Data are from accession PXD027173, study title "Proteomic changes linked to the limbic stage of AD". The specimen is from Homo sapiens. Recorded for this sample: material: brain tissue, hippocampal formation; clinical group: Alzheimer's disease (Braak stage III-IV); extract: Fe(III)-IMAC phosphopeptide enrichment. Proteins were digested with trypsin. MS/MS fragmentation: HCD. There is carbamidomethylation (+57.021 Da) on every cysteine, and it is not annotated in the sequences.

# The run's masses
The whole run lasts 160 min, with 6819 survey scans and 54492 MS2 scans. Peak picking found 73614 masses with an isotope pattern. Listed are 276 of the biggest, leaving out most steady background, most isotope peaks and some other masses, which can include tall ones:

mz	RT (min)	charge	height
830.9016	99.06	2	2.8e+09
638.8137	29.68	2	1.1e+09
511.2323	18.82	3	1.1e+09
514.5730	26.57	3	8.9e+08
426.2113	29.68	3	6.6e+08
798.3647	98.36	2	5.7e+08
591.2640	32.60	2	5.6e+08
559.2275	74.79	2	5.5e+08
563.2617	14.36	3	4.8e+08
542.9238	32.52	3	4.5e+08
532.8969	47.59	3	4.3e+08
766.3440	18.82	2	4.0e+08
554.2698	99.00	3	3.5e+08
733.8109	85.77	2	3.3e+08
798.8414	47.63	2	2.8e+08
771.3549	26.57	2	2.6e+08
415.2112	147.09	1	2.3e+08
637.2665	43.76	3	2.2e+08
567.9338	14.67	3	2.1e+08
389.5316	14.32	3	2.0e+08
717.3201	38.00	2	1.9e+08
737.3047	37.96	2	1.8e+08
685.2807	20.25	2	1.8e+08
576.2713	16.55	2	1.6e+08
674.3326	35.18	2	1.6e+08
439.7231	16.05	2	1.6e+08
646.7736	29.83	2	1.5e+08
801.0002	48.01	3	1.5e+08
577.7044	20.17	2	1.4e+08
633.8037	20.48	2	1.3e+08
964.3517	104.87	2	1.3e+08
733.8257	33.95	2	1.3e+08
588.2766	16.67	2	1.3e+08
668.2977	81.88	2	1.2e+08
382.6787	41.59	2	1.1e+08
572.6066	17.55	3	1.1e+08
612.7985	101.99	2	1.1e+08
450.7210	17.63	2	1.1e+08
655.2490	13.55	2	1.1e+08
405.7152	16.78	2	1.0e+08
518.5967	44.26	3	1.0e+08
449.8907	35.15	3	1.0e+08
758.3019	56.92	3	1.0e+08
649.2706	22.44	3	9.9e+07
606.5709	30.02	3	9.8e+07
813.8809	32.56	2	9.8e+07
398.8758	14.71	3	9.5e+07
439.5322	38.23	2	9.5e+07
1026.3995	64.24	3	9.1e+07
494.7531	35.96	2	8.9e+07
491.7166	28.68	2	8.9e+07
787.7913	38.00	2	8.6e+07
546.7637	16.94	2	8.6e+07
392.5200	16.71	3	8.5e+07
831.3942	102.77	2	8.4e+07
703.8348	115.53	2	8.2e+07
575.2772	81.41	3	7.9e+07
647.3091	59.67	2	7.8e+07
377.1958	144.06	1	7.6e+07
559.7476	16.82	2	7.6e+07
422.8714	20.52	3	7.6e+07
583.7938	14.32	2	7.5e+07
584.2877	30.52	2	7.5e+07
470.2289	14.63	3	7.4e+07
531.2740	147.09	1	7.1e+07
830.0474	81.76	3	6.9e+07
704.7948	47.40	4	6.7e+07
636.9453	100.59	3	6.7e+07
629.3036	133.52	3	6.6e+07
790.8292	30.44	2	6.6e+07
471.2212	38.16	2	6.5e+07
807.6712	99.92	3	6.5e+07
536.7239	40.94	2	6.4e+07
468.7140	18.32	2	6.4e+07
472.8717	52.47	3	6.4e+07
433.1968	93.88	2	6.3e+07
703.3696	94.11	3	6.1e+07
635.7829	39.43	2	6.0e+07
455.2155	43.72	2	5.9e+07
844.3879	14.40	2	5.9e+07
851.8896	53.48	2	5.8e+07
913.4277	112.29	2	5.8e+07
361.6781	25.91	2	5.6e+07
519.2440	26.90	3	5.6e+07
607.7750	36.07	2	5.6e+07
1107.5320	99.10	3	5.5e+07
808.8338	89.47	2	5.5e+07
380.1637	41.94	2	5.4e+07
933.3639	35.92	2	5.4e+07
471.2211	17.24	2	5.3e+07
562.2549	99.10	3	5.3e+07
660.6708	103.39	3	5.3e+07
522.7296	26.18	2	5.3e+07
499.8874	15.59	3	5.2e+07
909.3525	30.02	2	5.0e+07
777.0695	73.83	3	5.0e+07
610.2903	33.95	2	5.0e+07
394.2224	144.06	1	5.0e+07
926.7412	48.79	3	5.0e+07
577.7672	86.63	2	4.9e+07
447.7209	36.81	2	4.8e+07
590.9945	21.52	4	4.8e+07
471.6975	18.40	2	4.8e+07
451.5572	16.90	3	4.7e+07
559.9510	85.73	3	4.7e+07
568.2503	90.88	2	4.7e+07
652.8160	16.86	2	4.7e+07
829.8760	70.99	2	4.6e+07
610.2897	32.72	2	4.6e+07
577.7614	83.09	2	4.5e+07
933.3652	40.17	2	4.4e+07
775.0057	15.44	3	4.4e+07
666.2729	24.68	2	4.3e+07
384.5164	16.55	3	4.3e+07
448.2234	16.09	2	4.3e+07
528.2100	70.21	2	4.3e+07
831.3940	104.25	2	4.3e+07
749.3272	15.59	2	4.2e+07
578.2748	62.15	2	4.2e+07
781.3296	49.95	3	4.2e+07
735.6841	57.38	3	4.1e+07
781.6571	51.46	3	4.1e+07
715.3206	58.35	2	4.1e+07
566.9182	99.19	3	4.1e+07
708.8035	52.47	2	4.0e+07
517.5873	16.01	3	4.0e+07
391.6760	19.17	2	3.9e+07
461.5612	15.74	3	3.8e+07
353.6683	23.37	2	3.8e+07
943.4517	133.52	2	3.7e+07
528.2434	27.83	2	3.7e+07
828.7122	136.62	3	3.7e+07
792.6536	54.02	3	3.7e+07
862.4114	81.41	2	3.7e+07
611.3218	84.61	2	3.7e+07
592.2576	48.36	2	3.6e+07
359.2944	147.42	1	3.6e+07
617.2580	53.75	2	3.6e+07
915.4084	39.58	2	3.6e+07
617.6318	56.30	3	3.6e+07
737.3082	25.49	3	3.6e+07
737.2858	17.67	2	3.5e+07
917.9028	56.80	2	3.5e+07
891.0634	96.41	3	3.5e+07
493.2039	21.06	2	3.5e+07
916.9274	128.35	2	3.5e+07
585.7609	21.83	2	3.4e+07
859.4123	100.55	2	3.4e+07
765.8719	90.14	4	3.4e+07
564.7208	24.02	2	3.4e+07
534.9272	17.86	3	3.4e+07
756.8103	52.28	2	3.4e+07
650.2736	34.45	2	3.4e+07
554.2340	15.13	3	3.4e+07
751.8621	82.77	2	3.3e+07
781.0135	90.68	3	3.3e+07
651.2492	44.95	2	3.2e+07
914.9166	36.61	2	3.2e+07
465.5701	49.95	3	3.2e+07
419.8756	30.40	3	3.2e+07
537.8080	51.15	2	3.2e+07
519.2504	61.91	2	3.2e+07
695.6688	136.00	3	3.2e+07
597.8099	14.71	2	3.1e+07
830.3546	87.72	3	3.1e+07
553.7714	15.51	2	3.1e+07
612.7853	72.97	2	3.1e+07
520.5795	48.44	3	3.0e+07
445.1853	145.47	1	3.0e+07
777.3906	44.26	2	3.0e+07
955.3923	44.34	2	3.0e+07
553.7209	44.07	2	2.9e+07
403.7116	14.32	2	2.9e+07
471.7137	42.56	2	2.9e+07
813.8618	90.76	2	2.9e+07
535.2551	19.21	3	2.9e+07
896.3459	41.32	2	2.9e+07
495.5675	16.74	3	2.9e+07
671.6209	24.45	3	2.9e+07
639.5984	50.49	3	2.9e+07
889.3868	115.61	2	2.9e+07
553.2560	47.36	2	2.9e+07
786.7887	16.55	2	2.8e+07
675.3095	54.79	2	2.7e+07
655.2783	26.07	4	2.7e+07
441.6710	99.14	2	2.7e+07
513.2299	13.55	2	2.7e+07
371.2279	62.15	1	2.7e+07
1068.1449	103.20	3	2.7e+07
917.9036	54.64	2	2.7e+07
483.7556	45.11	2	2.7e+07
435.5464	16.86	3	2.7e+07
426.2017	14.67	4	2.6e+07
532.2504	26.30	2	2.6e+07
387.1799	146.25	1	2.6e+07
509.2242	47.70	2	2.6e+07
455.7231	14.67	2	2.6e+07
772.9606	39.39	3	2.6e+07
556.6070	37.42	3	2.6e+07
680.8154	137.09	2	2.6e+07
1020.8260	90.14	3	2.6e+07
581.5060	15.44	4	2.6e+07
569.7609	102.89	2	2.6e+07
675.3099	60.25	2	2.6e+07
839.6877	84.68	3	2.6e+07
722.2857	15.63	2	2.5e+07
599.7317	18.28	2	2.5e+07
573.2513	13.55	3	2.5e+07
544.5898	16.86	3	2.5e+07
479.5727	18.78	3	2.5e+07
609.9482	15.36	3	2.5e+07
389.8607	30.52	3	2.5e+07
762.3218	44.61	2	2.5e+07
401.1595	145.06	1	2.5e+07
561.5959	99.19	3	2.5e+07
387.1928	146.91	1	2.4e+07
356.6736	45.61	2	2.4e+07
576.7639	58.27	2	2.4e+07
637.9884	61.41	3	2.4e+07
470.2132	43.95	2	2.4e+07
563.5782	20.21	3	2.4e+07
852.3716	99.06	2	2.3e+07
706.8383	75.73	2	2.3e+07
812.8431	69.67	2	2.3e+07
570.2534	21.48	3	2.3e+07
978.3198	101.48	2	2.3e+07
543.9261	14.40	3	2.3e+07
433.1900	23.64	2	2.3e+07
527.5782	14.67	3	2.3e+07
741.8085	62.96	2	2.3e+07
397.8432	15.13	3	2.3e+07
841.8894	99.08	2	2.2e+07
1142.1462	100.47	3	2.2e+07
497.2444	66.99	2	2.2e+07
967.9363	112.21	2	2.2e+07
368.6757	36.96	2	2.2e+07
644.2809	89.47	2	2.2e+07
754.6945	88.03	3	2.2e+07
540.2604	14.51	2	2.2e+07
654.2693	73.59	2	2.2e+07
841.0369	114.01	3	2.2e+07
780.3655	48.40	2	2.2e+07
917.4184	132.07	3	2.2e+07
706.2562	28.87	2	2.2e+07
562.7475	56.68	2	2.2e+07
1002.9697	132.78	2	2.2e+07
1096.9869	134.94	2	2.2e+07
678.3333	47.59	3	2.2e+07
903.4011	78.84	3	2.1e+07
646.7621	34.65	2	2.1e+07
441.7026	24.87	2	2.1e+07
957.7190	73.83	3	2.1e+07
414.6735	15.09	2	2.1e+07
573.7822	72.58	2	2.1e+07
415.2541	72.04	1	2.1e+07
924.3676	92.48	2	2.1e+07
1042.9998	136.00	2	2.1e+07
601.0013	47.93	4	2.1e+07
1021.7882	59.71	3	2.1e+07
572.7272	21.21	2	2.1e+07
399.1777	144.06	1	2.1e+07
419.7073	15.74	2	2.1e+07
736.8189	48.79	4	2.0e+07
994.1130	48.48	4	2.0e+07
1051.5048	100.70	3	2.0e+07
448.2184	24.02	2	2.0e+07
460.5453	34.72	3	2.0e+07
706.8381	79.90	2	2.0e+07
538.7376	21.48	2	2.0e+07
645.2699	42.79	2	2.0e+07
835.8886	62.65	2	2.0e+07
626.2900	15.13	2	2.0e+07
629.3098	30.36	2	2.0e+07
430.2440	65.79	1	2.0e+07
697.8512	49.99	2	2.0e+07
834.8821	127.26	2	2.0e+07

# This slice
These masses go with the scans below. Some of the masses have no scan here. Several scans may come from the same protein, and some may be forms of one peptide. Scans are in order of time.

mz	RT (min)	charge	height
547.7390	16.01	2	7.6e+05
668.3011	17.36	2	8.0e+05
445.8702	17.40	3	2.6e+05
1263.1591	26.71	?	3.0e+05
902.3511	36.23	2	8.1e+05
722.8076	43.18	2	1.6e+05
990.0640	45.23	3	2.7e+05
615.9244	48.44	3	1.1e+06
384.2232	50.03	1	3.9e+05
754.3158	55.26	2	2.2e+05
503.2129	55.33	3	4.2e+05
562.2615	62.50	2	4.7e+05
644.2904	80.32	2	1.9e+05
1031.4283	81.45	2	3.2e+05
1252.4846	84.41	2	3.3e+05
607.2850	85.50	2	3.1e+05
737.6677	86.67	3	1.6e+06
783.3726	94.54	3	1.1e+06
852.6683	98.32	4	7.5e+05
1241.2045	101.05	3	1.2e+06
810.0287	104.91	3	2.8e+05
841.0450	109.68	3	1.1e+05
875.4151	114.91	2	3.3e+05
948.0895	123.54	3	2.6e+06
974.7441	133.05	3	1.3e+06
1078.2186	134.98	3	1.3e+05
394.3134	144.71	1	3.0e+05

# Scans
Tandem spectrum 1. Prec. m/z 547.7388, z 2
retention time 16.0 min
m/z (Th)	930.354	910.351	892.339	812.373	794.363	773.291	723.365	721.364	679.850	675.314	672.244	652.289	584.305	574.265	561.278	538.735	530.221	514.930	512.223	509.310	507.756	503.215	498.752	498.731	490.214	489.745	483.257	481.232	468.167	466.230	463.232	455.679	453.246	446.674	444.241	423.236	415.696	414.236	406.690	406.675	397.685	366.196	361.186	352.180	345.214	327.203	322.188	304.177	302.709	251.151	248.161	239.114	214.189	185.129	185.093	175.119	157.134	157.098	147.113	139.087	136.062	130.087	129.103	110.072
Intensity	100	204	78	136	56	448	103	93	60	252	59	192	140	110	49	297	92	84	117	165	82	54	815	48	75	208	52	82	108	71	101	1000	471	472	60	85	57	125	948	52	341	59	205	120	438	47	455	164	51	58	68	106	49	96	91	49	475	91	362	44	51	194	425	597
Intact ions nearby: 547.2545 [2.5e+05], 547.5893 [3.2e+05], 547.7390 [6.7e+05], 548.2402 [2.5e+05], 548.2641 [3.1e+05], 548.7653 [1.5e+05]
Fragment matches: 110.07: immonium H | 129.10: y(1)-H2O | 130.09: y(1)-NH3 | 147.11: y(1) | 157.13: a(2) | 185.13: b(2) | 239.11: internal HT | 248.16: y(2) | 251.15: internal LH | 304.18: b(3)-H2O | 322.19: b(3) | 327.20: y(3)-H2O | 345.21: y(3) | 406.69: y(7)-H3PO4^2 | 414.24: y(4)-H3PO4 | 423.24: b(4) | 446.67: y(7)-H2O^2 | 455.68: y(7)^2 | 463.23: y(8)-H3PO4^2 | 498.75: precursor-H3PO4^2 | 503.22: y(8)-H2O^2 | 512.22: y(8)^2 | 538.74: precursor-H2O^2 | 574.27: y(5)-H3PO4 | 652.29: b(6)-H3PO4 | 672.24: y(5) | 675.31: y(6)-H3PO4 | 773.29: y(6) | 812.37: y(7)-H3PO4 | 892.34: y(7)-H2O | 910.35: y(7) | 930.35: b(8)-H2O
Sequences that fit:
- ALHTCS[Phospho]PTK (99%)

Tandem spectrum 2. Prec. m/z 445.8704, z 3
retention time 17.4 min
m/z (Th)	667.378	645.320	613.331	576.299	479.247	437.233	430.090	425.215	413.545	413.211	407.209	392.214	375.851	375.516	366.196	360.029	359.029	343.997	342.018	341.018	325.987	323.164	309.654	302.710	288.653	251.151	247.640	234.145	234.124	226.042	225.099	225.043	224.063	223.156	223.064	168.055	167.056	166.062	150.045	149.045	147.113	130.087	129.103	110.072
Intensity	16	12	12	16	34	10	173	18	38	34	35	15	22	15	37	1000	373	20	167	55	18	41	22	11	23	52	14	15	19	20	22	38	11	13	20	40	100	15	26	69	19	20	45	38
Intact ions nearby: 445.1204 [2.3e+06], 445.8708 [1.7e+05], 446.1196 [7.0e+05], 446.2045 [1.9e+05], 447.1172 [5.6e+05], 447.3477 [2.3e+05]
Fragment matches: 110.07: immonium H | 129.10: y(1)-H2O | 130.09: y(1)-NH3 | 147.11: y(1) | 223.16: a(2) | 234.15: y(2) | 251.15: b(2) | 288.65: y(6)^2 | 323.16: y(7)-H3PO4^2 | 392.21: y(4) | 407.21: b(4)-H2O | 413.21: precursor-H3PO4^3 | 413.55: precursor-H3PO4^3+i | 425.22: b(4) | 479.25: y(5) | 576.30: y(6) | 645.32: y(7)-H3PO4
Sequences that fit:
- LHSSPAS[Phospho]PSSASK (90%)

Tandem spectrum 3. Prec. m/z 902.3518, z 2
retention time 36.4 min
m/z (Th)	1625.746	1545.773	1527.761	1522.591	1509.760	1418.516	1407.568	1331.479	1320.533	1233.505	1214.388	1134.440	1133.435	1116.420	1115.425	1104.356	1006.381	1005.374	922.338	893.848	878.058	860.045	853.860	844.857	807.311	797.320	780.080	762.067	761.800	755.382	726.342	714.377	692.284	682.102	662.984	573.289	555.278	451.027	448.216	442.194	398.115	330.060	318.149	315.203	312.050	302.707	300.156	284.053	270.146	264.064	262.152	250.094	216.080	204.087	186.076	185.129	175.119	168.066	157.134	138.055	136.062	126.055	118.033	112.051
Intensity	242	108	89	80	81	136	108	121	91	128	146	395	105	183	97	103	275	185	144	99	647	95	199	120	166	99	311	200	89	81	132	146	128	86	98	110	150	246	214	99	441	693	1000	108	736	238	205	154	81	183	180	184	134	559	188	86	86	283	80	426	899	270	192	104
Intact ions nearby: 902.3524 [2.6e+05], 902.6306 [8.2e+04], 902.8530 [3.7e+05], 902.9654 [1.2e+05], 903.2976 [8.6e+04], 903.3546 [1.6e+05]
Fragment matches: 157.13: a(2) | 175.12: y(1) | 185.13: b(2) | 262.15: y(2) | 300.16: b(3) | 448.22: y(4) | 555.28: b(6)-H2O | 573.29: b(6) | 692.28: y(6) | 807.31: y(7) | 922.34: y(8) | 1005.37: y(9)-H3PO4 | 1133.44: y(10)-H3PO4 | 1214.39: y(10)-NH3
Sequences that fit:
- IADSSVQT[Phospho]DDEDGESR (99%)

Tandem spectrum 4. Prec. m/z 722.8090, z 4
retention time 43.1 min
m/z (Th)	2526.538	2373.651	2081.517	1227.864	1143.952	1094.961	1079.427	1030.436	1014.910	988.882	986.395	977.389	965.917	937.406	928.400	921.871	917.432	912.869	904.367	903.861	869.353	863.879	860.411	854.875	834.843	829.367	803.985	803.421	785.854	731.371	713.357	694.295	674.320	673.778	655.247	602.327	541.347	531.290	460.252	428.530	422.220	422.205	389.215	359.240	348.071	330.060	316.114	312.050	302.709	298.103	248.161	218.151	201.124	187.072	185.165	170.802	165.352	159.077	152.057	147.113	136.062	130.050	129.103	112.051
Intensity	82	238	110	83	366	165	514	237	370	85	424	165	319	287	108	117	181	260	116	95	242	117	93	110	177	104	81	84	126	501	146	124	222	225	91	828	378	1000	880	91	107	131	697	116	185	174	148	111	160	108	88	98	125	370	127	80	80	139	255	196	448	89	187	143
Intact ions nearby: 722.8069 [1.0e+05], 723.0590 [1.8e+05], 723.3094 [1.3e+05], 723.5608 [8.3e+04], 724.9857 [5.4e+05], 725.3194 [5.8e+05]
Fragment matches: 129.10: y(1)-H2O | 147.11: y(1) | 159.08: internal EG-CO | 185.17: a(2) | 187.07: internal EG | 201.12: y(2)-NH3 | 218.15: y(2) | 298.10: internal EGE-H2O | 316.11: internal EGE | 389.22: y(5) | 460.25: y(6) | 531.29: y(7) | 602.33: y(8) | 713.36: y(9)-H2O | 731.37: y(9) | 785.85: b(13)-H3PO4^2 | 829.37: b(14)-H3PO4^2 | 834.84: b(13)^2 | 860.41: y(10) | 869.35: b(14)-H2O^2 | 912.87: b(15)-H2O^2 | 917.43: y(11) | 921.87: b(15)^2 | 937.41: b(16)-H3PO4^2 | 965.92: b(17)-H3PO4^2 | 977.39: b(16)-H2O^2 | 986.40: b(16)^2 | 1014.91: b(17)^2 | 1030.44: b(18)-H3PO4^2 | 1079.43: b(18)^2 | 1094.96: b(19)-H3PO4^2 | 1143.95: b(19)^2
Sequences that fit:
- LVEDERS[Phospho]DREETESSEGEEAAAGGGAK (80%)
- LVEDERSDREET[Phospho]ESSEGEEAAAGGGAK (20%)
The peaks do not settle the modification site.

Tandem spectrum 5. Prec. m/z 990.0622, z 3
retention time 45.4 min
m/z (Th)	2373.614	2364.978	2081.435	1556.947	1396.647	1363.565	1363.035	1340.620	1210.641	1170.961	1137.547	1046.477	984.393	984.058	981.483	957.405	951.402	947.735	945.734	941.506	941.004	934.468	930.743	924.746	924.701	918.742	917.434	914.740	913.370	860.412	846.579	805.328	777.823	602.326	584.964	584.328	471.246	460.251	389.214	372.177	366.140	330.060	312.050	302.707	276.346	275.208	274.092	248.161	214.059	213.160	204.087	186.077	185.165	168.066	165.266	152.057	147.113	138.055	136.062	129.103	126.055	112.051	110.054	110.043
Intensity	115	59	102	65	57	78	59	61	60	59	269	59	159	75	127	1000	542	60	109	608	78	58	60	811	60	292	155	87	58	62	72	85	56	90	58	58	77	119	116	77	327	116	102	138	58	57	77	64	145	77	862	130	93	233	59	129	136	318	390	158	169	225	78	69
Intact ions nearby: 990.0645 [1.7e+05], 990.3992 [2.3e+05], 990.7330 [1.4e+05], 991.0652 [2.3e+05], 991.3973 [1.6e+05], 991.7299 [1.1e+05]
Fragment matches: 129.10: y(1)-H2O | 147.11: y(1) | 185.17: a(2) | 213.16: b(2) | 389.21: y(5) | 460.25: y(6) | 602.33: y(8) | 860.41: y(10) | 917.43: y(11) | 957.41: precursor-H3PO4^3 | 984.06: precursor-H2O^3 | 984.39: precursor-NH3^3 | 1046.48: y(12) | 1340.62: b(11)-H2O
Sequences that fit:
- LVEDERSDREETES[Phospho]S[Phospho]EGEEAAAGGGAK (30%)
- LVEDERS[Phospho]DREETES[Phospho]SEGEEAAAGGGAK (15%)
- LVEDERS[Phospho]DREET[Phospho]ESSEGEEAAAGGGAK (15%)
- LVEDERS[Phospho]DREETESS[Phospho]EGEEAAAGGGAK (10%)
The peaks do not settle the modification site.

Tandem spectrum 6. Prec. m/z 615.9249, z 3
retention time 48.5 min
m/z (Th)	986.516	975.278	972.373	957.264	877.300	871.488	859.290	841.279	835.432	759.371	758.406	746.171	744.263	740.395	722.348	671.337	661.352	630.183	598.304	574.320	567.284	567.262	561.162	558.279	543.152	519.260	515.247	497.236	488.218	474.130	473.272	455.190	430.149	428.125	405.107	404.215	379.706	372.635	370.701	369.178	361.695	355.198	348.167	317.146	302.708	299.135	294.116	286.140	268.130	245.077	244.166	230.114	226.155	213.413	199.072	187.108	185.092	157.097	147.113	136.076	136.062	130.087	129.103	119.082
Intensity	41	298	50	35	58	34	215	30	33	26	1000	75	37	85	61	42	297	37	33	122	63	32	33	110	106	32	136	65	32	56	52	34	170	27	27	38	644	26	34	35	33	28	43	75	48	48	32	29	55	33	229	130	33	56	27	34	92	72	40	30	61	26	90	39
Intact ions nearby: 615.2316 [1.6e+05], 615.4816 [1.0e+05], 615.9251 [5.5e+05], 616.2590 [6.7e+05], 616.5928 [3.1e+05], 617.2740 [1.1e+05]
Fragment matches: 129.10: y(1)-H2O | 130.09: y(1)-NH3 | 147.11: y(1) | 157.10: internal PS-CO | 185.09: internal PS | 226.16: y(2)-H2O | 230.11: b(2) | 244.17: y(2) | 245.08: internal ED | 268.13: internal PST-H2O | 286.14: internal PST | 299.14: b(3)-H2O | 317.15: b(3) | 355.20: y(3)-NH3 | 370.70: y(7)-H2O^2 | 379.71: y(7)^2 | 405.11: internal CED | 473.27: y(4) | 515.25: internal PSTTQ | 558.28: y(10)^2 | 574.32: y(5) | 661.35: y(6) | 740.40: y(7)-H2O | 758.41: y(7) | 871.49: y(8) | 877.30: b(8)-H3PO4 | 957.26: b(8)-H2O | 975.28: b(8) | 986.52: y(9)
Sequences that fit:
- TQSSS[Phospho]CEDLPSTTQPK (60%)
- TQSS[Phospho]SCEDLPSTTQPK (30%)
- TQS[Phospho]SSCEDLPSTTQPK (10%)
The peaks do not settle the modification site.

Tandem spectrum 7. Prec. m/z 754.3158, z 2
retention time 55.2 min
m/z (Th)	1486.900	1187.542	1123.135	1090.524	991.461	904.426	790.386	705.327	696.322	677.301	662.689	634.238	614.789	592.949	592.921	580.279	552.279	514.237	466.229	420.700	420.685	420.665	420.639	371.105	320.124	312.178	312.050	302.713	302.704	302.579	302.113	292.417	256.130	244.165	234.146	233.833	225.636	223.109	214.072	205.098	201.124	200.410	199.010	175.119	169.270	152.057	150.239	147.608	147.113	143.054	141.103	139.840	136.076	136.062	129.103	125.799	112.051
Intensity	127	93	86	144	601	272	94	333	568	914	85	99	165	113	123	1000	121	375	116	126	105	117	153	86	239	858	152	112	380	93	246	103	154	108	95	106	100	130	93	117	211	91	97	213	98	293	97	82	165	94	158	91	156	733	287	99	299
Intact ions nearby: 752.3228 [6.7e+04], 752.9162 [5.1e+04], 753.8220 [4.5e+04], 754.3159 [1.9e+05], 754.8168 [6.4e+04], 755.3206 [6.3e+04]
Fragment matches: 136.08: immonium Y | 175.12: y(1) | 223.11: a(2) | 312.18: y(2) | 320.12: b(3)-H3PO4 | 514.24: y(4) | 580.28: y(10)-H3PO4^2 | 677.30: y(5) | 705.33: precursor-H3PO4^2 | 790.39: y(6) | 904.43: y(7) | 991.46: y(8) | 1090.52: y(9)
Sequences that fit:
- YSS[Phospho]VSNIYSDHR (95%)

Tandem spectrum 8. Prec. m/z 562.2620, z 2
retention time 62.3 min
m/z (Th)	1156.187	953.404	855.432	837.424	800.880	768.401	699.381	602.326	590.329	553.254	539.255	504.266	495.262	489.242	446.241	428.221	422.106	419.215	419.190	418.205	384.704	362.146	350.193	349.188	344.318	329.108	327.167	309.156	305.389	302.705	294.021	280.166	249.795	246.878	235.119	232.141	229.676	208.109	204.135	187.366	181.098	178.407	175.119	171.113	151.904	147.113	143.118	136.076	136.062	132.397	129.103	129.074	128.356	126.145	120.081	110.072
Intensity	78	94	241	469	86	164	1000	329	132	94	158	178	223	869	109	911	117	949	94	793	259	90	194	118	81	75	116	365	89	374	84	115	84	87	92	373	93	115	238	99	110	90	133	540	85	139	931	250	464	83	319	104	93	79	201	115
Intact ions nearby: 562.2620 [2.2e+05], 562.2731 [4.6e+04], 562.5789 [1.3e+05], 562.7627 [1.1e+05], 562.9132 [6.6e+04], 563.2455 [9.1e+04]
Fragment matches: 143.12: a(2) | 171.11: b(2) | 175.12: y(1) | 232.14: y(2) | 327.17: b(4)-H3PO4 | 350.19: y(7)^2 | 384.70: y(8)-H3PO4^2 | 418.21: y(4) | 428.22: y(9)-H3PO4^2 | 489.24: y(5) | 553.25: precursor-H2O^2 | 602.33: y(6) | 699.38: y(7) | 768.40: y(8)-H3PO4 | 855.43: y(9)-H3PO4 | 953.40: y(9)
Sequences that fit:
- GLSS[Phospho]PLAGEGR (99%)

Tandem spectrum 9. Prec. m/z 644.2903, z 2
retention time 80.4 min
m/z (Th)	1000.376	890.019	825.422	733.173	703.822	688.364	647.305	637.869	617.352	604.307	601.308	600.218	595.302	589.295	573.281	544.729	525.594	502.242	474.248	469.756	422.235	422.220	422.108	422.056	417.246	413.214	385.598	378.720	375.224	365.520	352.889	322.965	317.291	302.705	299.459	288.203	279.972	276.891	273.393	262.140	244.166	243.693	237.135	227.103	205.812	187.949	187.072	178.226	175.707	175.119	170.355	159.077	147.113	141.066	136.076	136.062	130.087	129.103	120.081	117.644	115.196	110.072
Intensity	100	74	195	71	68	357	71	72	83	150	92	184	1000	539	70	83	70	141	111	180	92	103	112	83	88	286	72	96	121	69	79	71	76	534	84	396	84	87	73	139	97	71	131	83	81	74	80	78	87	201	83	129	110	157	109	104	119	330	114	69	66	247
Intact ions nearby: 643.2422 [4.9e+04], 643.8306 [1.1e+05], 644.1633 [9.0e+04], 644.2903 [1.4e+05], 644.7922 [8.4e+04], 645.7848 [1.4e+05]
Fragment matches: 110.07: immonium H | 141.07: a(2) | 175.12: y(1) | 237.14: internal HV | 288.20: y(2) | 413.21: y(7)^2 | 417.25: y(3) | 469.76: y(8)^2 | 502.24: b(5)-H3PO4 | 589.30: y(5) | 595.30: precursor-H3PO4^2 | 600.22: b(5) | 601.31: b(6)-H3PO4 | 688.36: y(6) | 825.42: y(7) | 1000.38: b(9)
Sequences that fit:
- [Gln->pyro-Glu]-QGT[Phospho]LHVGDEIR (99%)

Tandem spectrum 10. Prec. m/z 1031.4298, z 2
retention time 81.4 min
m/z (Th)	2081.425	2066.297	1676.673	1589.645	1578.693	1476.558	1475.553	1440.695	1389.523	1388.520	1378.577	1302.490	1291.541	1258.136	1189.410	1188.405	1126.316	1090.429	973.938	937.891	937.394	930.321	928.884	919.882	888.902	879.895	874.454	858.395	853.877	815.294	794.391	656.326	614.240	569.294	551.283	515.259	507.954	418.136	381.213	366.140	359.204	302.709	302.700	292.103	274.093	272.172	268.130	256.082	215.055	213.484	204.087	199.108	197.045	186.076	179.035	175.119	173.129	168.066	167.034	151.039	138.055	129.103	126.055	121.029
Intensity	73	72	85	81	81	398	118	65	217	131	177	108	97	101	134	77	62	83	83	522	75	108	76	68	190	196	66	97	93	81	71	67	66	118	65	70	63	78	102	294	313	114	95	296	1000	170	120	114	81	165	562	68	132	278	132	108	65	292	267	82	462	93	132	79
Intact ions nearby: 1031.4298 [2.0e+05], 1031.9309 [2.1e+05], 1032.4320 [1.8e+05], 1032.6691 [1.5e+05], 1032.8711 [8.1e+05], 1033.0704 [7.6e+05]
Fragment matches: 175.12: y(1) | 268.13: b(3)-H2O | 359.20: y(3) | 515.26: y(5)-H3PO4 | 569.29: b(6)-H2O | 656.33: b(7)-H2O | 815.29: y(7) | 874.45: b(9) | 928.88: y(17)-NH3^2 | 930.32: y(8) | 937.39: y(17)^2 | 1090.43: y(10)-H3PO4 | 1188.41: y(10) | 1388.52: y(12) | 1389.52: y(12)+i | 1475.55: y(13)
Sequences that fit:
- TSPTSLSSLEEDSDSS[Phospho]PSR (75%)
- TSPTSLSSLEEDSDS[Phospho]SPSR (15%)
The peaks do not settle the modification site.

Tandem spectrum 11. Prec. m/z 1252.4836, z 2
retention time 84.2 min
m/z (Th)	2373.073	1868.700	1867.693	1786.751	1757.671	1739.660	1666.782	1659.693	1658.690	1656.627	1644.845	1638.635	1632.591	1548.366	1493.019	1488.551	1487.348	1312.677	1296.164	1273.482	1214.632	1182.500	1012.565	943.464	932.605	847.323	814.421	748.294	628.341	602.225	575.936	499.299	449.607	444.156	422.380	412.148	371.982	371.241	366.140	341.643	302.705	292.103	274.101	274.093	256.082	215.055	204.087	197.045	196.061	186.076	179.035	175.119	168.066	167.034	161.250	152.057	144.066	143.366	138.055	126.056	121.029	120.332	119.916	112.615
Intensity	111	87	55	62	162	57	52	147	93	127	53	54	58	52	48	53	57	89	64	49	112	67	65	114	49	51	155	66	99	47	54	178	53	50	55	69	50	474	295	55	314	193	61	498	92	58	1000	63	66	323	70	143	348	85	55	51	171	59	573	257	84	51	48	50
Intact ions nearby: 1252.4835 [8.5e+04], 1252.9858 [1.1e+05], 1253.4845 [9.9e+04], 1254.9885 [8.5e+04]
Fragment matches: 175.12: y(1) | 274.10: b(3) | 371.24: y(3) | 499.30: y(4) | 602.23: b(6)-H2O | 628.34: y(5) | 748.29: b(7) | 814.42: y(6) | 943.46: y(7) | 1658.69: y(14)-H3PO4 | 1659.69: y(14)-H3PO4+i | 1739.66: y(14)-NH3 | 1786.75: y(15)-H3PO4 | 1867.69: y(15)-NH3 | 1868.70: y(15)-NH3+i
Sequences that fit:
- SADCSVQTDDEDS[Phospho]AEWEQPVR (75%)
- SADCSVQT[Phospho]DDEDSAEWEQPVR (10%)
The peaks do not settle the modification site.

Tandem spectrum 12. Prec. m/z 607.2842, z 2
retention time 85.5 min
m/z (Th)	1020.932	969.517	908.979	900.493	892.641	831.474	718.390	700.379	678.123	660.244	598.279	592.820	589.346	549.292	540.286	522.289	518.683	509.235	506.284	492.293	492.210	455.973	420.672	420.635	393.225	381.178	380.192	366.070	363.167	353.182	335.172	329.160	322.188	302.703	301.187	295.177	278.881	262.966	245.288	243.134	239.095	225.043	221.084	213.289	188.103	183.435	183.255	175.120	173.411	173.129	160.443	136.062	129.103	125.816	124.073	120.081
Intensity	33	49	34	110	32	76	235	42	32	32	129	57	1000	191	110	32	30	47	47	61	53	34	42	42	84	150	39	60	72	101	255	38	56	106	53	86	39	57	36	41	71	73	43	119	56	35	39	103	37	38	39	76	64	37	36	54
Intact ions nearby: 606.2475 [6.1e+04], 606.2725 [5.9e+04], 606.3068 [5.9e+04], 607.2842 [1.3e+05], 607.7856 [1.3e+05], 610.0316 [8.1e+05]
Fragment matches: 120.08: immonium F | 175.12: y(1) | 188.10: a(2) | 243.13: internal LE | 295.18: y(5)^2 | 322.19: y(2) | 366.07: b(3)-NH3 | 393.23: y(3) | 492.29: y(4) | 589.35: y(5) | 598.28: precursor-H2O^2 | 700.38: y(6)-H2O | 718.39: y(6) | 831.47: y(7) | 900.49: y(8)-H3PO4
Sequences that fit:
- QSS[Phospho]LEPVAFR (70%)
- QS[Phospho]SLEPVAFR (30%)
The peaks do not settle the modification site.

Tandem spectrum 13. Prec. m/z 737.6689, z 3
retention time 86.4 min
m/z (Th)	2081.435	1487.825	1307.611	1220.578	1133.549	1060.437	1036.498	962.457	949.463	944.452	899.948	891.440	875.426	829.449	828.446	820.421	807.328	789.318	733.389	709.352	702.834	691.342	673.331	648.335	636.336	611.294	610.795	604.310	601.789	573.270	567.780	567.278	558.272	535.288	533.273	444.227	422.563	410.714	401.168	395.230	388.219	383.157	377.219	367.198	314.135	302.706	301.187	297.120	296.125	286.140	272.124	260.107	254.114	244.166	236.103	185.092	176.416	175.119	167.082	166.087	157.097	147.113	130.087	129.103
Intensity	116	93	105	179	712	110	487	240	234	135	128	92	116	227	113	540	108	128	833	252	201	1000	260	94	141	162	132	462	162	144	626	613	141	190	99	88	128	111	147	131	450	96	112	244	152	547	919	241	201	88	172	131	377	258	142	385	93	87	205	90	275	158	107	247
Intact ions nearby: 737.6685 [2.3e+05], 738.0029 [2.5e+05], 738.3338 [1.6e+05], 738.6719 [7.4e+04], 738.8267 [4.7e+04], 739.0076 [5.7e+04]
Fragment matches: 129.10: y(1)-H2O | 130.09: y(1)-NH3 | 147.11: y(1) | 157.10: internal SP-CO | 167.08: internal SP-H2O | 185.09: internal SP | 254.11: internal SPS-H2O | 272.12: internal SPS | 286.14: internal SPT | 296.13: internal PSE-H2O | 301.19: y(3) | 314.14: internal PSE | 367.20: y(7)^2 | 388.22: y(4) | 395.23: internal PPLS | 401.17: internal SPSE | 410.71: y(8)^2 | 535.29: y(5) | 558.27: y(11)-H2O^2 | 567.28: y(11)^2 | 567.78: y(11)^2+i | 601.79: y(12)-H2O^2 | 610.80: y(12)^2 | 611.29: y(12)^2+i | 636.34: y(6) | 702.83: y(14)^2 | 709.35: b(8)-H3PO4 | 733.39: y(7) | 789.32: b(8)-H2O | 807.33: b(8) | 820.42: y(8) | 891.44: y(18)-NH3^2 | 899.95: y(18)^2 | 949.46: y(9) | 1036.50: y(10) | 1060.44: b(11)-H2O | 1133.55: y(11) | 1220.58: y(12) | 1307.61: y(13)
Sequences that fit:
- ASSS[Phospho]PPLSPSSPSESPTFSPGK (70%)
- AS[Phospho]SSPPLSPSSPSESPTFSPGK (15%)
- ASS[Phospho]SPPLSPSSPSESPTFSPGK (10%)
The peaks do not settle the modification site.

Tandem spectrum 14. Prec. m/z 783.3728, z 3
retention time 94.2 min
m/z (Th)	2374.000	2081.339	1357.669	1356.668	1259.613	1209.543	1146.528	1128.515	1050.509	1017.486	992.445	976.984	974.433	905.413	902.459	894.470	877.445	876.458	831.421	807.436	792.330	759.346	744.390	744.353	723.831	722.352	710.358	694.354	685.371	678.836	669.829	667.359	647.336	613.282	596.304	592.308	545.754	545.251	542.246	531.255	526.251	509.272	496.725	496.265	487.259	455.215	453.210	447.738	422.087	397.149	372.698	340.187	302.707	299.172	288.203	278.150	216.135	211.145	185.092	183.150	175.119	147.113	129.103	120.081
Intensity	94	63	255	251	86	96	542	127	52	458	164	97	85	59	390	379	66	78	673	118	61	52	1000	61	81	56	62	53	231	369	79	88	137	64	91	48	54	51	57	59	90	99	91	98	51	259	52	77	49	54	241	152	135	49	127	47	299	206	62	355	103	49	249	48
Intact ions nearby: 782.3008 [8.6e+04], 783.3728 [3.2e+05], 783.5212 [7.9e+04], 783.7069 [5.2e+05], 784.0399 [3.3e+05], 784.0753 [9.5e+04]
Fragment matches: 175.12: y(1) | 183.15: internal PI-CO | 185.09: internal PS | 211.15: internal PI | 216.14: b(2) | 288.20: y(2) | 299.17: b(3)-H3PO4 | 340.19: internal PIE | 372.70: y(6)^2 | 397.15: b(3) | 447.74: b(9)-H3PO4^2 | 453.21: b(8)^2 | 455.22: internal PIED | 496.27: b(10)-H3PO4^2 | 496.73: b(9)^2 | 509.27: internal PPSNL | 526.25: internal PIEDA | 545.25: b(10)^2 | 545.75: b(10)^2+i | 596.30: internal PPSNLS | 613.28: internal PIEDAS | 647.34: y(5) | 669.83: y(12)-H2O^2 | 678.84: y(12)^2 | 694.35: b(7)-H3PO4 | 710.36: b(14)-H3PO4^2 | 722.35: y(13)^2 | 723.83: b(13)^2 | 744.39: y(6) | 759.35: b(14)^2 | 792.33: b(7) | 807.44: b(8)-H3PO4 | 831.42: y(7) | 894.47: b(9)-H3PO4 | 902.46: y(8) | 905.41: b(8) | 974.43: b(9)-H2O | 992.45: b(9) | 1017.49: y(9) | 1128.52: y(10)-H2O | 1146.53: y(10) | 1259.61: y(11) | 1356.67: y(12) | 1357.67: y(12)+i
Sequences that fit:
- SKT[Phospho]PPSNLSPIEDASPTEELR (95%)

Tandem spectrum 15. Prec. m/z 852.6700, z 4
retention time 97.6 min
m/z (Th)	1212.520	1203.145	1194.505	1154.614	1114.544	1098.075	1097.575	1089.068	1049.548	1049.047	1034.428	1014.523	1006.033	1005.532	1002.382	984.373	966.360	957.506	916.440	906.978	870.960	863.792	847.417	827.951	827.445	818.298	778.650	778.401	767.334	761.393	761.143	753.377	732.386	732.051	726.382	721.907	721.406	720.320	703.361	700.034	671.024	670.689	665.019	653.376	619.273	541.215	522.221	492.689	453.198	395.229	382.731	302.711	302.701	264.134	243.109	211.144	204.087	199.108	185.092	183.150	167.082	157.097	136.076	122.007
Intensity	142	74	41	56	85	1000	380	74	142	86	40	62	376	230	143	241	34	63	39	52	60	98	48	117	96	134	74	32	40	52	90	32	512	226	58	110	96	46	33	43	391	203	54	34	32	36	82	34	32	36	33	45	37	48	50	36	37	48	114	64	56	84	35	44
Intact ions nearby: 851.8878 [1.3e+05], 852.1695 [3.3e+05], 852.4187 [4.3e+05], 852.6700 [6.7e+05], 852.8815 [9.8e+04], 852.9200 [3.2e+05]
Fragment matches: -
Sequences that fit: unassigned

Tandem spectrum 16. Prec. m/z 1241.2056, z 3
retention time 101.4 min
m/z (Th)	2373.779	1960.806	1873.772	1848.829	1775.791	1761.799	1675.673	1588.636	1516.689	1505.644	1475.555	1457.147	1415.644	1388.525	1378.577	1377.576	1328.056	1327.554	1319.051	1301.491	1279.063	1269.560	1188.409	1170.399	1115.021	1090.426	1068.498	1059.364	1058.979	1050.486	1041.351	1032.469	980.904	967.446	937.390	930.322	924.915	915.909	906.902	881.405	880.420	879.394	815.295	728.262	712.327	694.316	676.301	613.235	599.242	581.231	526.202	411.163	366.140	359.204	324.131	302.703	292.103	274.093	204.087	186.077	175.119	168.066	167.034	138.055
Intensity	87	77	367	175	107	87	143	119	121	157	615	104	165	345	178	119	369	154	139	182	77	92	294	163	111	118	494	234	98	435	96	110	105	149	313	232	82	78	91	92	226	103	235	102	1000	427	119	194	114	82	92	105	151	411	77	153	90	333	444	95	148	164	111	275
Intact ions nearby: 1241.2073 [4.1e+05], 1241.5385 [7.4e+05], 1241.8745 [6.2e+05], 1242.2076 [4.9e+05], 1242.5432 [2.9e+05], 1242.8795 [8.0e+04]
Fragment matches: 175.12: y(1) | 324.13: b(3) | 359.20: y(3) | 411.16: b(4) | 526.20: y(4) | 581.23: b(6)-H2O | 599.24: b(6) | 613.24: y(5) | 694.32: b(7)-H2O | 712.33: b(7) | 728.26: y(6) | 815.30: y(7) | 880.42: b(9) | 881.41: b(18)^2 | 915.91: b(19)-H2O^2 | 924.92: b(19)^2 | 930.32: y(8) | 937.39: y(17)^2 | 967.45: b(10) | 980.90: y(18)^2 | 1041.35: y(9)-H2O | 1050.49: b(11)-H2O | 1059.36: y(9) | 1068.50: b(11) | 1090.43: y(10)-H3PO4 | 1115.02: b(23)-H2O^2 | 1170.40: y(10)-H2O | 1188.41: y(10) | 1301.49: y(11) | 1319.05: y(25)-NH3^2 | 1327.55: y(25)^2 | 1328.06: y(25)^2+i | 1377.58: y(13)-H3PO4 | 1378.58: y(13)-H3PO4+i | 1388.53: y(12) | 1415.64: b(14) | 1475.56: y(13) | 1505.64: y(29)^2 | 1516.69: b(15) | 1588.64: y(14) | 1675.67: y(15) | 1761.80: b(18) | 1775.79: y(17)-H3PO4 | 1848.83: b(19) | 1873.77: y(17) | 1960.81: y(18)
Sequences that fit:
- GEHSSTLPASTPSYTSGTSPTSLSSLEEDSDSS[Phospho]PSR (95%)

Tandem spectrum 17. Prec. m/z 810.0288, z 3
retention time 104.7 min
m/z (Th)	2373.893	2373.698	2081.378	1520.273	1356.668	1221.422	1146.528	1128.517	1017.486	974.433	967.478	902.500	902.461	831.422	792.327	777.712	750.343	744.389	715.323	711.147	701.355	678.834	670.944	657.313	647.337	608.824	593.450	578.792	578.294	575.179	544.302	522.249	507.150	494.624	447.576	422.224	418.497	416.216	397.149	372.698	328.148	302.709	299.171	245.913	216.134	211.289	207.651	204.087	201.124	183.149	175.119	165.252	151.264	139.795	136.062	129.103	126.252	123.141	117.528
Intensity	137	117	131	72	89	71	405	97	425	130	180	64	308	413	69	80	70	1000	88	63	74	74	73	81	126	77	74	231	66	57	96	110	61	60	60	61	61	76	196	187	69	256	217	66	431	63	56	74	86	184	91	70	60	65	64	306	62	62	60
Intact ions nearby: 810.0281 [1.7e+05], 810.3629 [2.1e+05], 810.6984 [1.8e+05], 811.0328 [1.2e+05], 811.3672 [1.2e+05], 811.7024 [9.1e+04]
Relative to scan 14, the neutral mass is about 79.97 Da heavier. Shared peaks include that scan's y(6), y(6)^2, y(7), y(8), y(9), y(10), y(12) and y(12)^2.
Fragment matches: 175.12: y(1) | 216.13: b(2) | 299.17: b(3)-H3PO4 | 328.15: internal PTE | 372.70: y(6)^2 | 397.15: b(3) | 416.22: y(7)^2 | 647.34: y(5) | 657.31: b(12)-H3PO4^2 | 678.83: y(12)^2 | 744.39: y(6) | 750.34: b(14)-H3PO4^2 | 792.33: b(7) | 831.42: y(7) | 902.46: y(8) | 967.48: y(18)-H3PO4^2 | 974.43: b(9)-H3PO4 | 1017.49: y(9) | 1128.52: y(10)-H2O | 1146.53: y(10) | 1356.67: y(12)
Sequences that fit:
- SKT[Phospho]PPSNLS[Phospho]PIEDASPTEELR (95%)

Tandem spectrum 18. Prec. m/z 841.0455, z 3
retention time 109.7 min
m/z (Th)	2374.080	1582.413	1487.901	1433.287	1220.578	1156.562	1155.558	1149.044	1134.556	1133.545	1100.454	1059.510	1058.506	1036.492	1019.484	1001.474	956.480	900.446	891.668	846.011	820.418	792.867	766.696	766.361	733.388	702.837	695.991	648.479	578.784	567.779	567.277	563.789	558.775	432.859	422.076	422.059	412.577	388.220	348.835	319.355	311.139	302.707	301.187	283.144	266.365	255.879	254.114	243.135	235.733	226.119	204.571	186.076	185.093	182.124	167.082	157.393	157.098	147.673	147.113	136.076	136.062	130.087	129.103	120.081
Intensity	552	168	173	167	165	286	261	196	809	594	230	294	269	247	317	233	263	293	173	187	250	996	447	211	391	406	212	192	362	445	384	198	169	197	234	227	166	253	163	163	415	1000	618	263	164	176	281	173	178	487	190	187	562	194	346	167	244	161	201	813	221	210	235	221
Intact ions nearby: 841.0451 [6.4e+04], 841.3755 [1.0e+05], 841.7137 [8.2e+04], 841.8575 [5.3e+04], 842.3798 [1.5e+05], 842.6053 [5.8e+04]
Fragment matches: 120.08: immonium F | 129.10: y(1)-H2O | 130.09: y(1)-NH3 | 136.08: immonium Y | 147.11: y(1) | 283.14: a(2) | 301.19: y(3) | 311.14: b(2) | 388.22: y(4) | 567.28: y(11)^2 | 567.78: y(11)^2+i | 702.84: y(14)^2 | 733.39: y(7) | 820.42: y(8) | 1019.48: b(10)-H3PO4 | 1036.49: y(10) | 1133.55: y(11) | 1134.56: y(11)+i | 1220.58: y(12)
Sequences that fit:
- YFASSS[Phospho]PPLSPSSPSESPTFSPGK (45%)
- YFAS[Phospho]SSPPLSPSSPSESPTFSPGK (15%)
- YFASS[Phospho]SPPLSPSSPSESPTFSPGK (15%)
- YFASSSPPLS[Phospho]PSSPSESPTFSPGK (15%)
The peaks do not settle the modification site.

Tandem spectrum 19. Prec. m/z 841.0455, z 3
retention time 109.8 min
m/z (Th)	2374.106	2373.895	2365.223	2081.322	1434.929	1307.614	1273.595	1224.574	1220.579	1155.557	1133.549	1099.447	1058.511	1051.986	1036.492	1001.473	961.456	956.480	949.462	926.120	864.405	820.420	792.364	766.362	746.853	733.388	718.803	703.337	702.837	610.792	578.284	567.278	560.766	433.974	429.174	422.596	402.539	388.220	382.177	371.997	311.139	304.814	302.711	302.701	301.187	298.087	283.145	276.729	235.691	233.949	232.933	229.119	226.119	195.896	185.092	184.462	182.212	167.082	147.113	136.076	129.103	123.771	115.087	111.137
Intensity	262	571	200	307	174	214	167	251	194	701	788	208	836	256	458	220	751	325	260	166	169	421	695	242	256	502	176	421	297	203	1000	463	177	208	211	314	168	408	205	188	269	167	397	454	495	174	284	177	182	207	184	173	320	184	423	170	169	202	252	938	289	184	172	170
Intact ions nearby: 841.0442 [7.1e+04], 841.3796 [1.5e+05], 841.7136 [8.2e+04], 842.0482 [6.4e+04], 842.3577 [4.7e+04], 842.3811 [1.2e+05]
Fragment matches: 129.10: y(1)-H2O | 136.08: immonium Y | 147.11: y(1) | 283.15: a(2) | 301.19: y(3) | 311.14: b(2) | 382.18: b(3) | 388.22: y(4) | 567.28: y(11)^2 | 610.79: y(12)^2 | 702.84: y(14)^2 | 703.34: y(14)^2+i | 733.39: y(7) | 820.42: y(8) | 949.46: y(9) | 1036.49: y(10) | 1099.45: b(10)-H2O | 1133.55: y(11) | 1220.58: y(12) | 1307.61: y(13)
Sequences that fit:
- YFASSS[Phospho]PPLSPSSPSESPTFSPGK (60%)
- YFASS[Phospho]SPPLSPSSPSESPTFSPGK (15%)
- YFASSSPPLS[Phospho]PSSPSESPTFSPGK (15%)
- YFAS[Phospho]SSPPLSPSSPSESPTFSPGK (10%)
The peaks do not settle the modification site.

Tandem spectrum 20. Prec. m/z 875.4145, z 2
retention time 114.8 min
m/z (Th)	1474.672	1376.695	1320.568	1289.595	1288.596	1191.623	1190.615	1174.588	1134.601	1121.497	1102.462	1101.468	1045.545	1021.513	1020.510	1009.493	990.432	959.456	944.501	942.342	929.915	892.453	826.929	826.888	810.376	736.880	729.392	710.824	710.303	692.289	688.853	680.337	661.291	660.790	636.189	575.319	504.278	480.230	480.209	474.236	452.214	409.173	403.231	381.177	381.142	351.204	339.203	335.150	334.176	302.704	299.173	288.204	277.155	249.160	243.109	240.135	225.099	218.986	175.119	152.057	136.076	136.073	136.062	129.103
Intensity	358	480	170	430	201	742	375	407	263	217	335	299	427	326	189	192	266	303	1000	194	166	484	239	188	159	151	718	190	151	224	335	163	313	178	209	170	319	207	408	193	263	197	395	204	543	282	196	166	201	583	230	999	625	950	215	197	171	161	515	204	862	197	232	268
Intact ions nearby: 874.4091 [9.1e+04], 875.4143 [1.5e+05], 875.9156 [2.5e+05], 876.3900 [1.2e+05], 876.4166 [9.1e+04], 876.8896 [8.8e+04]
Fragment matches: 136.08: immonium Y | 175.12: y(1) | 243.11: internal GQG | 249.16: a(2) | 277.16: b(2) | 288.20: y(2) | 299.17: internal LGQ | 334.18: b(3) | 403.23: y(3) | 504.28: y(4) | 729.39: y(7)-H3PO4 | 892.45: y(8)-H3PO4 | 990.43: y(8) | 1020.51: y(9)-H3PO4 | 1101.47: y(9)-NH3 | 1102.46: y(9)-NH3+i | 1190.62: y(11)-H3PO4 | 1288.60: y(11)
Sequences that fit:
- YLGQGLQYGS[Phospho]VTDLR (98%)

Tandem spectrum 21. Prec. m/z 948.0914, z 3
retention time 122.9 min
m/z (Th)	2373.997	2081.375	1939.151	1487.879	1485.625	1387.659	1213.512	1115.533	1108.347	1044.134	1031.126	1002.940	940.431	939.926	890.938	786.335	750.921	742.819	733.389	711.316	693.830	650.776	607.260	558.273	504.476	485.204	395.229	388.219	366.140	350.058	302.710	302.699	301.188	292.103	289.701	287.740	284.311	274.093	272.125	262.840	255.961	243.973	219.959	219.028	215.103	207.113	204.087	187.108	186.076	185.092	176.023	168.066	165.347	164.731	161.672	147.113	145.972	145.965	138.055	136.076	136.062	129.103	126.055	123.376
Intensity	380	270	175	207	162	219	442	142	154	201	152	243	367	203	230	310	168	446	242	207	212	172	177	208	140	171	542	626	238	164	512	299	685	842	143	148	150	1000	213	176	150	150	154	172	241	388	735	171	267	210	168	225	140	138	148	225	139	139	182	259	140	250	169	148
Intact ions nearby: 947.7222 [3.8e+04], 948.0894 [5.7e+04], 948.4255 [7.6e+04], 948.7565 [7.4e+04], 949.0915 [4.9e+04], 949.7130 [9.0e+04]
Fragment matches: 129.10: y(1)-H2O | 136.08: immonium Y | 147.11: y(1) | 187.11: y(2)-NH3 | 207.11: a(2) | 272.13: internal SSP | 301.19: y(3) | 388.22: y(4) | 395.23: internal SPPL | 485.20: b(4) | 558.27: y(11)-H3PO4^2 | 607.26: y(11)^2 | 650.78: y(12)^2 | 693.83: y(14)-H3PO4^2 | 733.39: y(7) | 742.82: y(14)^2 | 786.34: y(15)^2 | 890.94: y(18)-H3PO4^2 | 939.93: y(18)^2 | 940.43: y(18)^2+i | 1115.53: y(11)-H3PO4 | 1213.51: y(11)
Sequences that fit:
- AYSYFASSSPPLSPSSPSES[Phospho]PTFSPGK (80%)
- AYSYFASSSPPLSPSSPS[Phospho]ESPTFSPGK (10%)
The peaks do not settle the modification site.

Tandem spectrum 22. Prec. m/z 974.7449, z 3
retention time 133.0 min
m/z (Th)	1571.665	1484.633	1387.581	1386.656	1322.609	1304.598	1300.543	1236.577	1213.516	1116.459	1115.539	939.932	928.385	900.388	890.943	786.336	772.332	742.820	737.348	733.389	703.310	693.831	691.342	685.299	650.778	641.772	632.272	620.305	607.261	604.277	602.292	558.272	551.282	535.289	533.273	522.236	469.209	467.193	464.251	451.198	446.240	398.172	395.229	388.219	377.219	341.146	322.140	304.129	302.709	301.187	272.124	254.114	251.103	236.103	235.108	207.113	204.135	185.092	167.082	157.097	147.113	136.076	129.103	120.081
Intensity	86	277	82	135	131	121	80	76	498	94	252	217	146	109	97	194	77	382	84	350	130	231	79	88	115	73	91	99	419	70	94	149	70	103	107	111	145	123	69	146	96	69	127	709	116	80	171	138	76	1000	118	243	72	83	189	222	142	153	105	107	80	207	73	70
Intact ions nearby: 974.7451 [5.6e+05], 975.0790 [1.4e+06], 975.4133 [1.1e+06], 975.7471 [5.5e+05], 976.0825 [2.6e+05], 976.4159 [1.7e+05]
Fragment matches: 120.08: immonium F | 129.10: y(1)-H2O | 136.08: immonium Y | 147.11: y(1) | 157.10: internal SP-CO | 167.08: internal SP-H2O | 185.09: internal SP | 204.14: y(2) | 207.11: a(2) | 235.11: b(2) | 251.10: internal YS | 254.11: internal SPS-H2O | 272.12: internal SPS | 301.19: y(3) | 304.13: b(3)-H2O | 322.14: b(3) | 388.22: y(4) | 395.23: internal PPLS | 398.17: internal SYF | 467.19: b(4)-H2O | 469.21: internal SYFA | 535.29: y(5) | 558.27: y(11)-H3PO4^2 | 604.28: a(5) | 607.26: y(11)^2 | 632.27: b(5) | 641.77: y(12)-H2O^2 | 650.78: y(12)^2 | 685.30: b(6)-H2O | 693.83: y(14)-H3PO4^2 | 703.31: b(6) | 733.39: y(7) | 737.35: y(15)-H3PO4^2 | 742.82: y(14)^2 | 772.33: b(7)-H2O | 786.34: y(15)^2 | 890.94: y(18)-H3PO4^2 | 900.39: y(8) | 939.93: y(18)^2 | 1115.54: y(11)-H3PO4 | 1116.46: y(10) | 1213.52: y(11) | 1300.54: y(12) | 1386.66: y(14)-H3PO4 | 1387.58: y(13) | 1484.63: y(14) | 1571.67: y(15)
Sequences that fit:
- AYSYFASSS[Phospho]PPLSPSSPSES[Phospho]PTFSPGK (75%)
- AYSYFAS[Phospho]SSPPLSPSSPSES[Phospho]PTFSPGK (15%)
- AYSYFASS[Phospho]SPPLSPSSPSES[Phospho]PTFSPGK (10%)
The peaks do not settle the modification site.

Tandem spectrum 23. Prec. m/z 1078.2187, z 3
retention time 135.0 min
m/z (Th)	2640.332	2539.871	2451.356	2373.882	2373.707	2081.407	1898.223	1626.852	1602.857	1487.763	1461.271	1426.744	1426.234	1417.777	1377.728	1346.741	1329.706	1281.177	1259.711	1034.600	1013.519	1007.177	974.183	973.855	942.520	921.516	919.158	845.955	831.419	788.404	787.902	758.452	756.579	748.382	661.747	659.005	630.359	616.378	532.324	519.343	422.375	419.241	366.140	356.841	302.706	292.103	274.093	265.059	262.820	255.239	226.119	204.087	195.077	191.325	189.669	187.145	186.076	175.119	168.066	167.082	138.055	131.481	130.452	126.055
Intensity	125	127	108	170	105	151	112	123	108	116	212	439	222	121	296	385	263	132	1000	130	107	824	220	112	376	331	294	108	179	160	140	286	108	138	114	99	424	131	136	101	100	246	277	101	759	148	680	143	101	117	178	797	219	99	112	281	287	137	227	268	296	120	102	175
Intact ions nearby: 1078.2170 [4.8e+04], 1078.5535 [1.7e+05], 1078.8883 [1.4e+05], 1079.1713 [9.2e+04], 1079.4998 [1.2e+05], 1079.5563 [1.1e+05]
Fragment matches: 175.12: y(1) | 187.15: a(2) | 419.24: internal AHLP | 616.38: y(5) | 630.36: y(11)^2 | 758.45: y(7) | 921.52: y(8) | 942.52: y(18)^2 | 1034.60: y(9) | 1259.71: y(11) | 1329.71: y(12)-NH3 | 1346.74: y(12) | 1377.73: y(26)^2 | 1417.78: y(13) | 1602.86: y(15)
Sequences that fit:
- TLPS[Phospho]PPPEEAHLPLAGQASPQLYAASLLQR (75%)
- T[Phospho]LPSPPPEEAHLPLAGQASPQLYAASLLQR (15%)
The peaks do not settle the modification site.

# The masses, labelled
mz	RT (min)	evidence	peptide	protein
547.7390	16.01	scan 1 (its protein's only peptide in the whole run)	ALHTCS[Phospho]PTK	KCNQ5 (rests on one peptide)
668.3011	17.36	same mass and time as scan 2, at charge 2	LHSSPAS[Phospho]PSSASK	BSN
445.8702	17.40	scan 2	LHSSPAS[Phospho]PSSASK	BSN
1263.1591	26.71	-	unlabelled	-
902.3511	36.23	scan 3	IADSSVQT[Phospho]DDEDGESR	BSN
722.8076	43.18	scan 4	LVEDERS[Phospho]DREETESSEGEEAAAGGGAK (site uncertain)	CERS2
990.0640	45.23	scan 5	LVEDERSDREETES[Phospho]S[Phospho]EGEEAAAGGGAK (only a guess)	CERS2, if the peptide is right
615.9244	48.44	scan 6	TQSSS[Phospho]CEDLPSTTQPK (site uncertain)	CASK
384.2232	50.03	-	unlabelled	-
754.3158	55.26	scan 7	YSS[Phospho]VSNIYSDHR	BSN
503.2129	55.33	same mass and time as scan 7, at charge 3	YSS[Phospho]VSNIYSDHR	BSN
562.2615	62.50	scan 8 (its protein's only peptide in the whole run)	GLSS[Phospho]PLAGEGR	SLC45A4 (rests on one peptide)
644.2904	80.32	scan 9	[Gln->pyro-Glu]-QGT[Phospho]LHVGDEIR	CASK (or a close relative)
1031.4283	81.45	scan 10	TSPTSLSSLEEDSDSS[Phospho]PSR (site uncertain)	BSN
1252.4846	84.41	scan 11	SADCSVQTDDEDS[Phospho]AEWEQPVR (site uncertain)	BSN
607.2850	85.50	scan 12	QSS[Phospho]LEPVAFR (site uncertain)	CORO7 (or a close relative)
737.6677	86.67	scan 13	ASSS[Phospho]PPLSPSSPSESPTFSPGK (site uncertain)	BSN
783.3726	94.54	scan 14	SKT[Phospho]PPSNLSPIEDASPTEELR	BSN
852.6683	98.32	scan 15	unlabelled	-
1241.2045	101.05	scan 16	GEHSSTLPASTPSYTSGTSPTSLSSLEEDSDSS[Phospho]PSR	BSN
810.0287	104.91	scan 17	SKT[Phospho]PPSNLS[Phospho]PIEDASPTEELR	BSN
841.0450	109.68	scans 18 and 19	YFASSS[Phospho]PPLSPSSPSESPTFSPGK (site uncertain)	BSN
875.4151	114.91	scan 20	YLGQGLQYGS[Phospho]VTDLR	BSN
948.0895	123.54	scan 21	AYSYFASSSPPLSPSSPSES[Phospho]PTFSPGK (site uncertain)	BSN
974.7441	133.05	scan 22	AYSYFASSS[Phospho]PPLSPSSPSES[Phospho]PTFSPGK (site uncertain)	BSN
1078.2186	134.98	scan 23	TLPS[Phospho]PPPEEAHLPLAGQASPQLYAASLLQR (site uncertain)	BSN
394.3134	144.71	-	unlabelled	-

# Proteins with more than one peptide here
- Scans 2, 3, 7, 10, 11, 13, 14, 16, 17, 18, 19, 20, 21, 22 and 23: 12 peptides of Protein bassoon (BSN, Q9UPA5). These scans cover residues 977-1012, 1090-1110, 1356-1368, 1469-1495, 2032-2046, 2061-2072, 2580-2595, 2607-2627 and 2896-2925 of its 3926 residues.
- Scans 6 and 9: 2 peptides of Isoform 3 of Peripheral plasma membrane protein CASK (CASK, O14936-3). These scans cover residues 521-531 and 567-582 of its 897 residues. 1 of the peptides could also come from a close relative.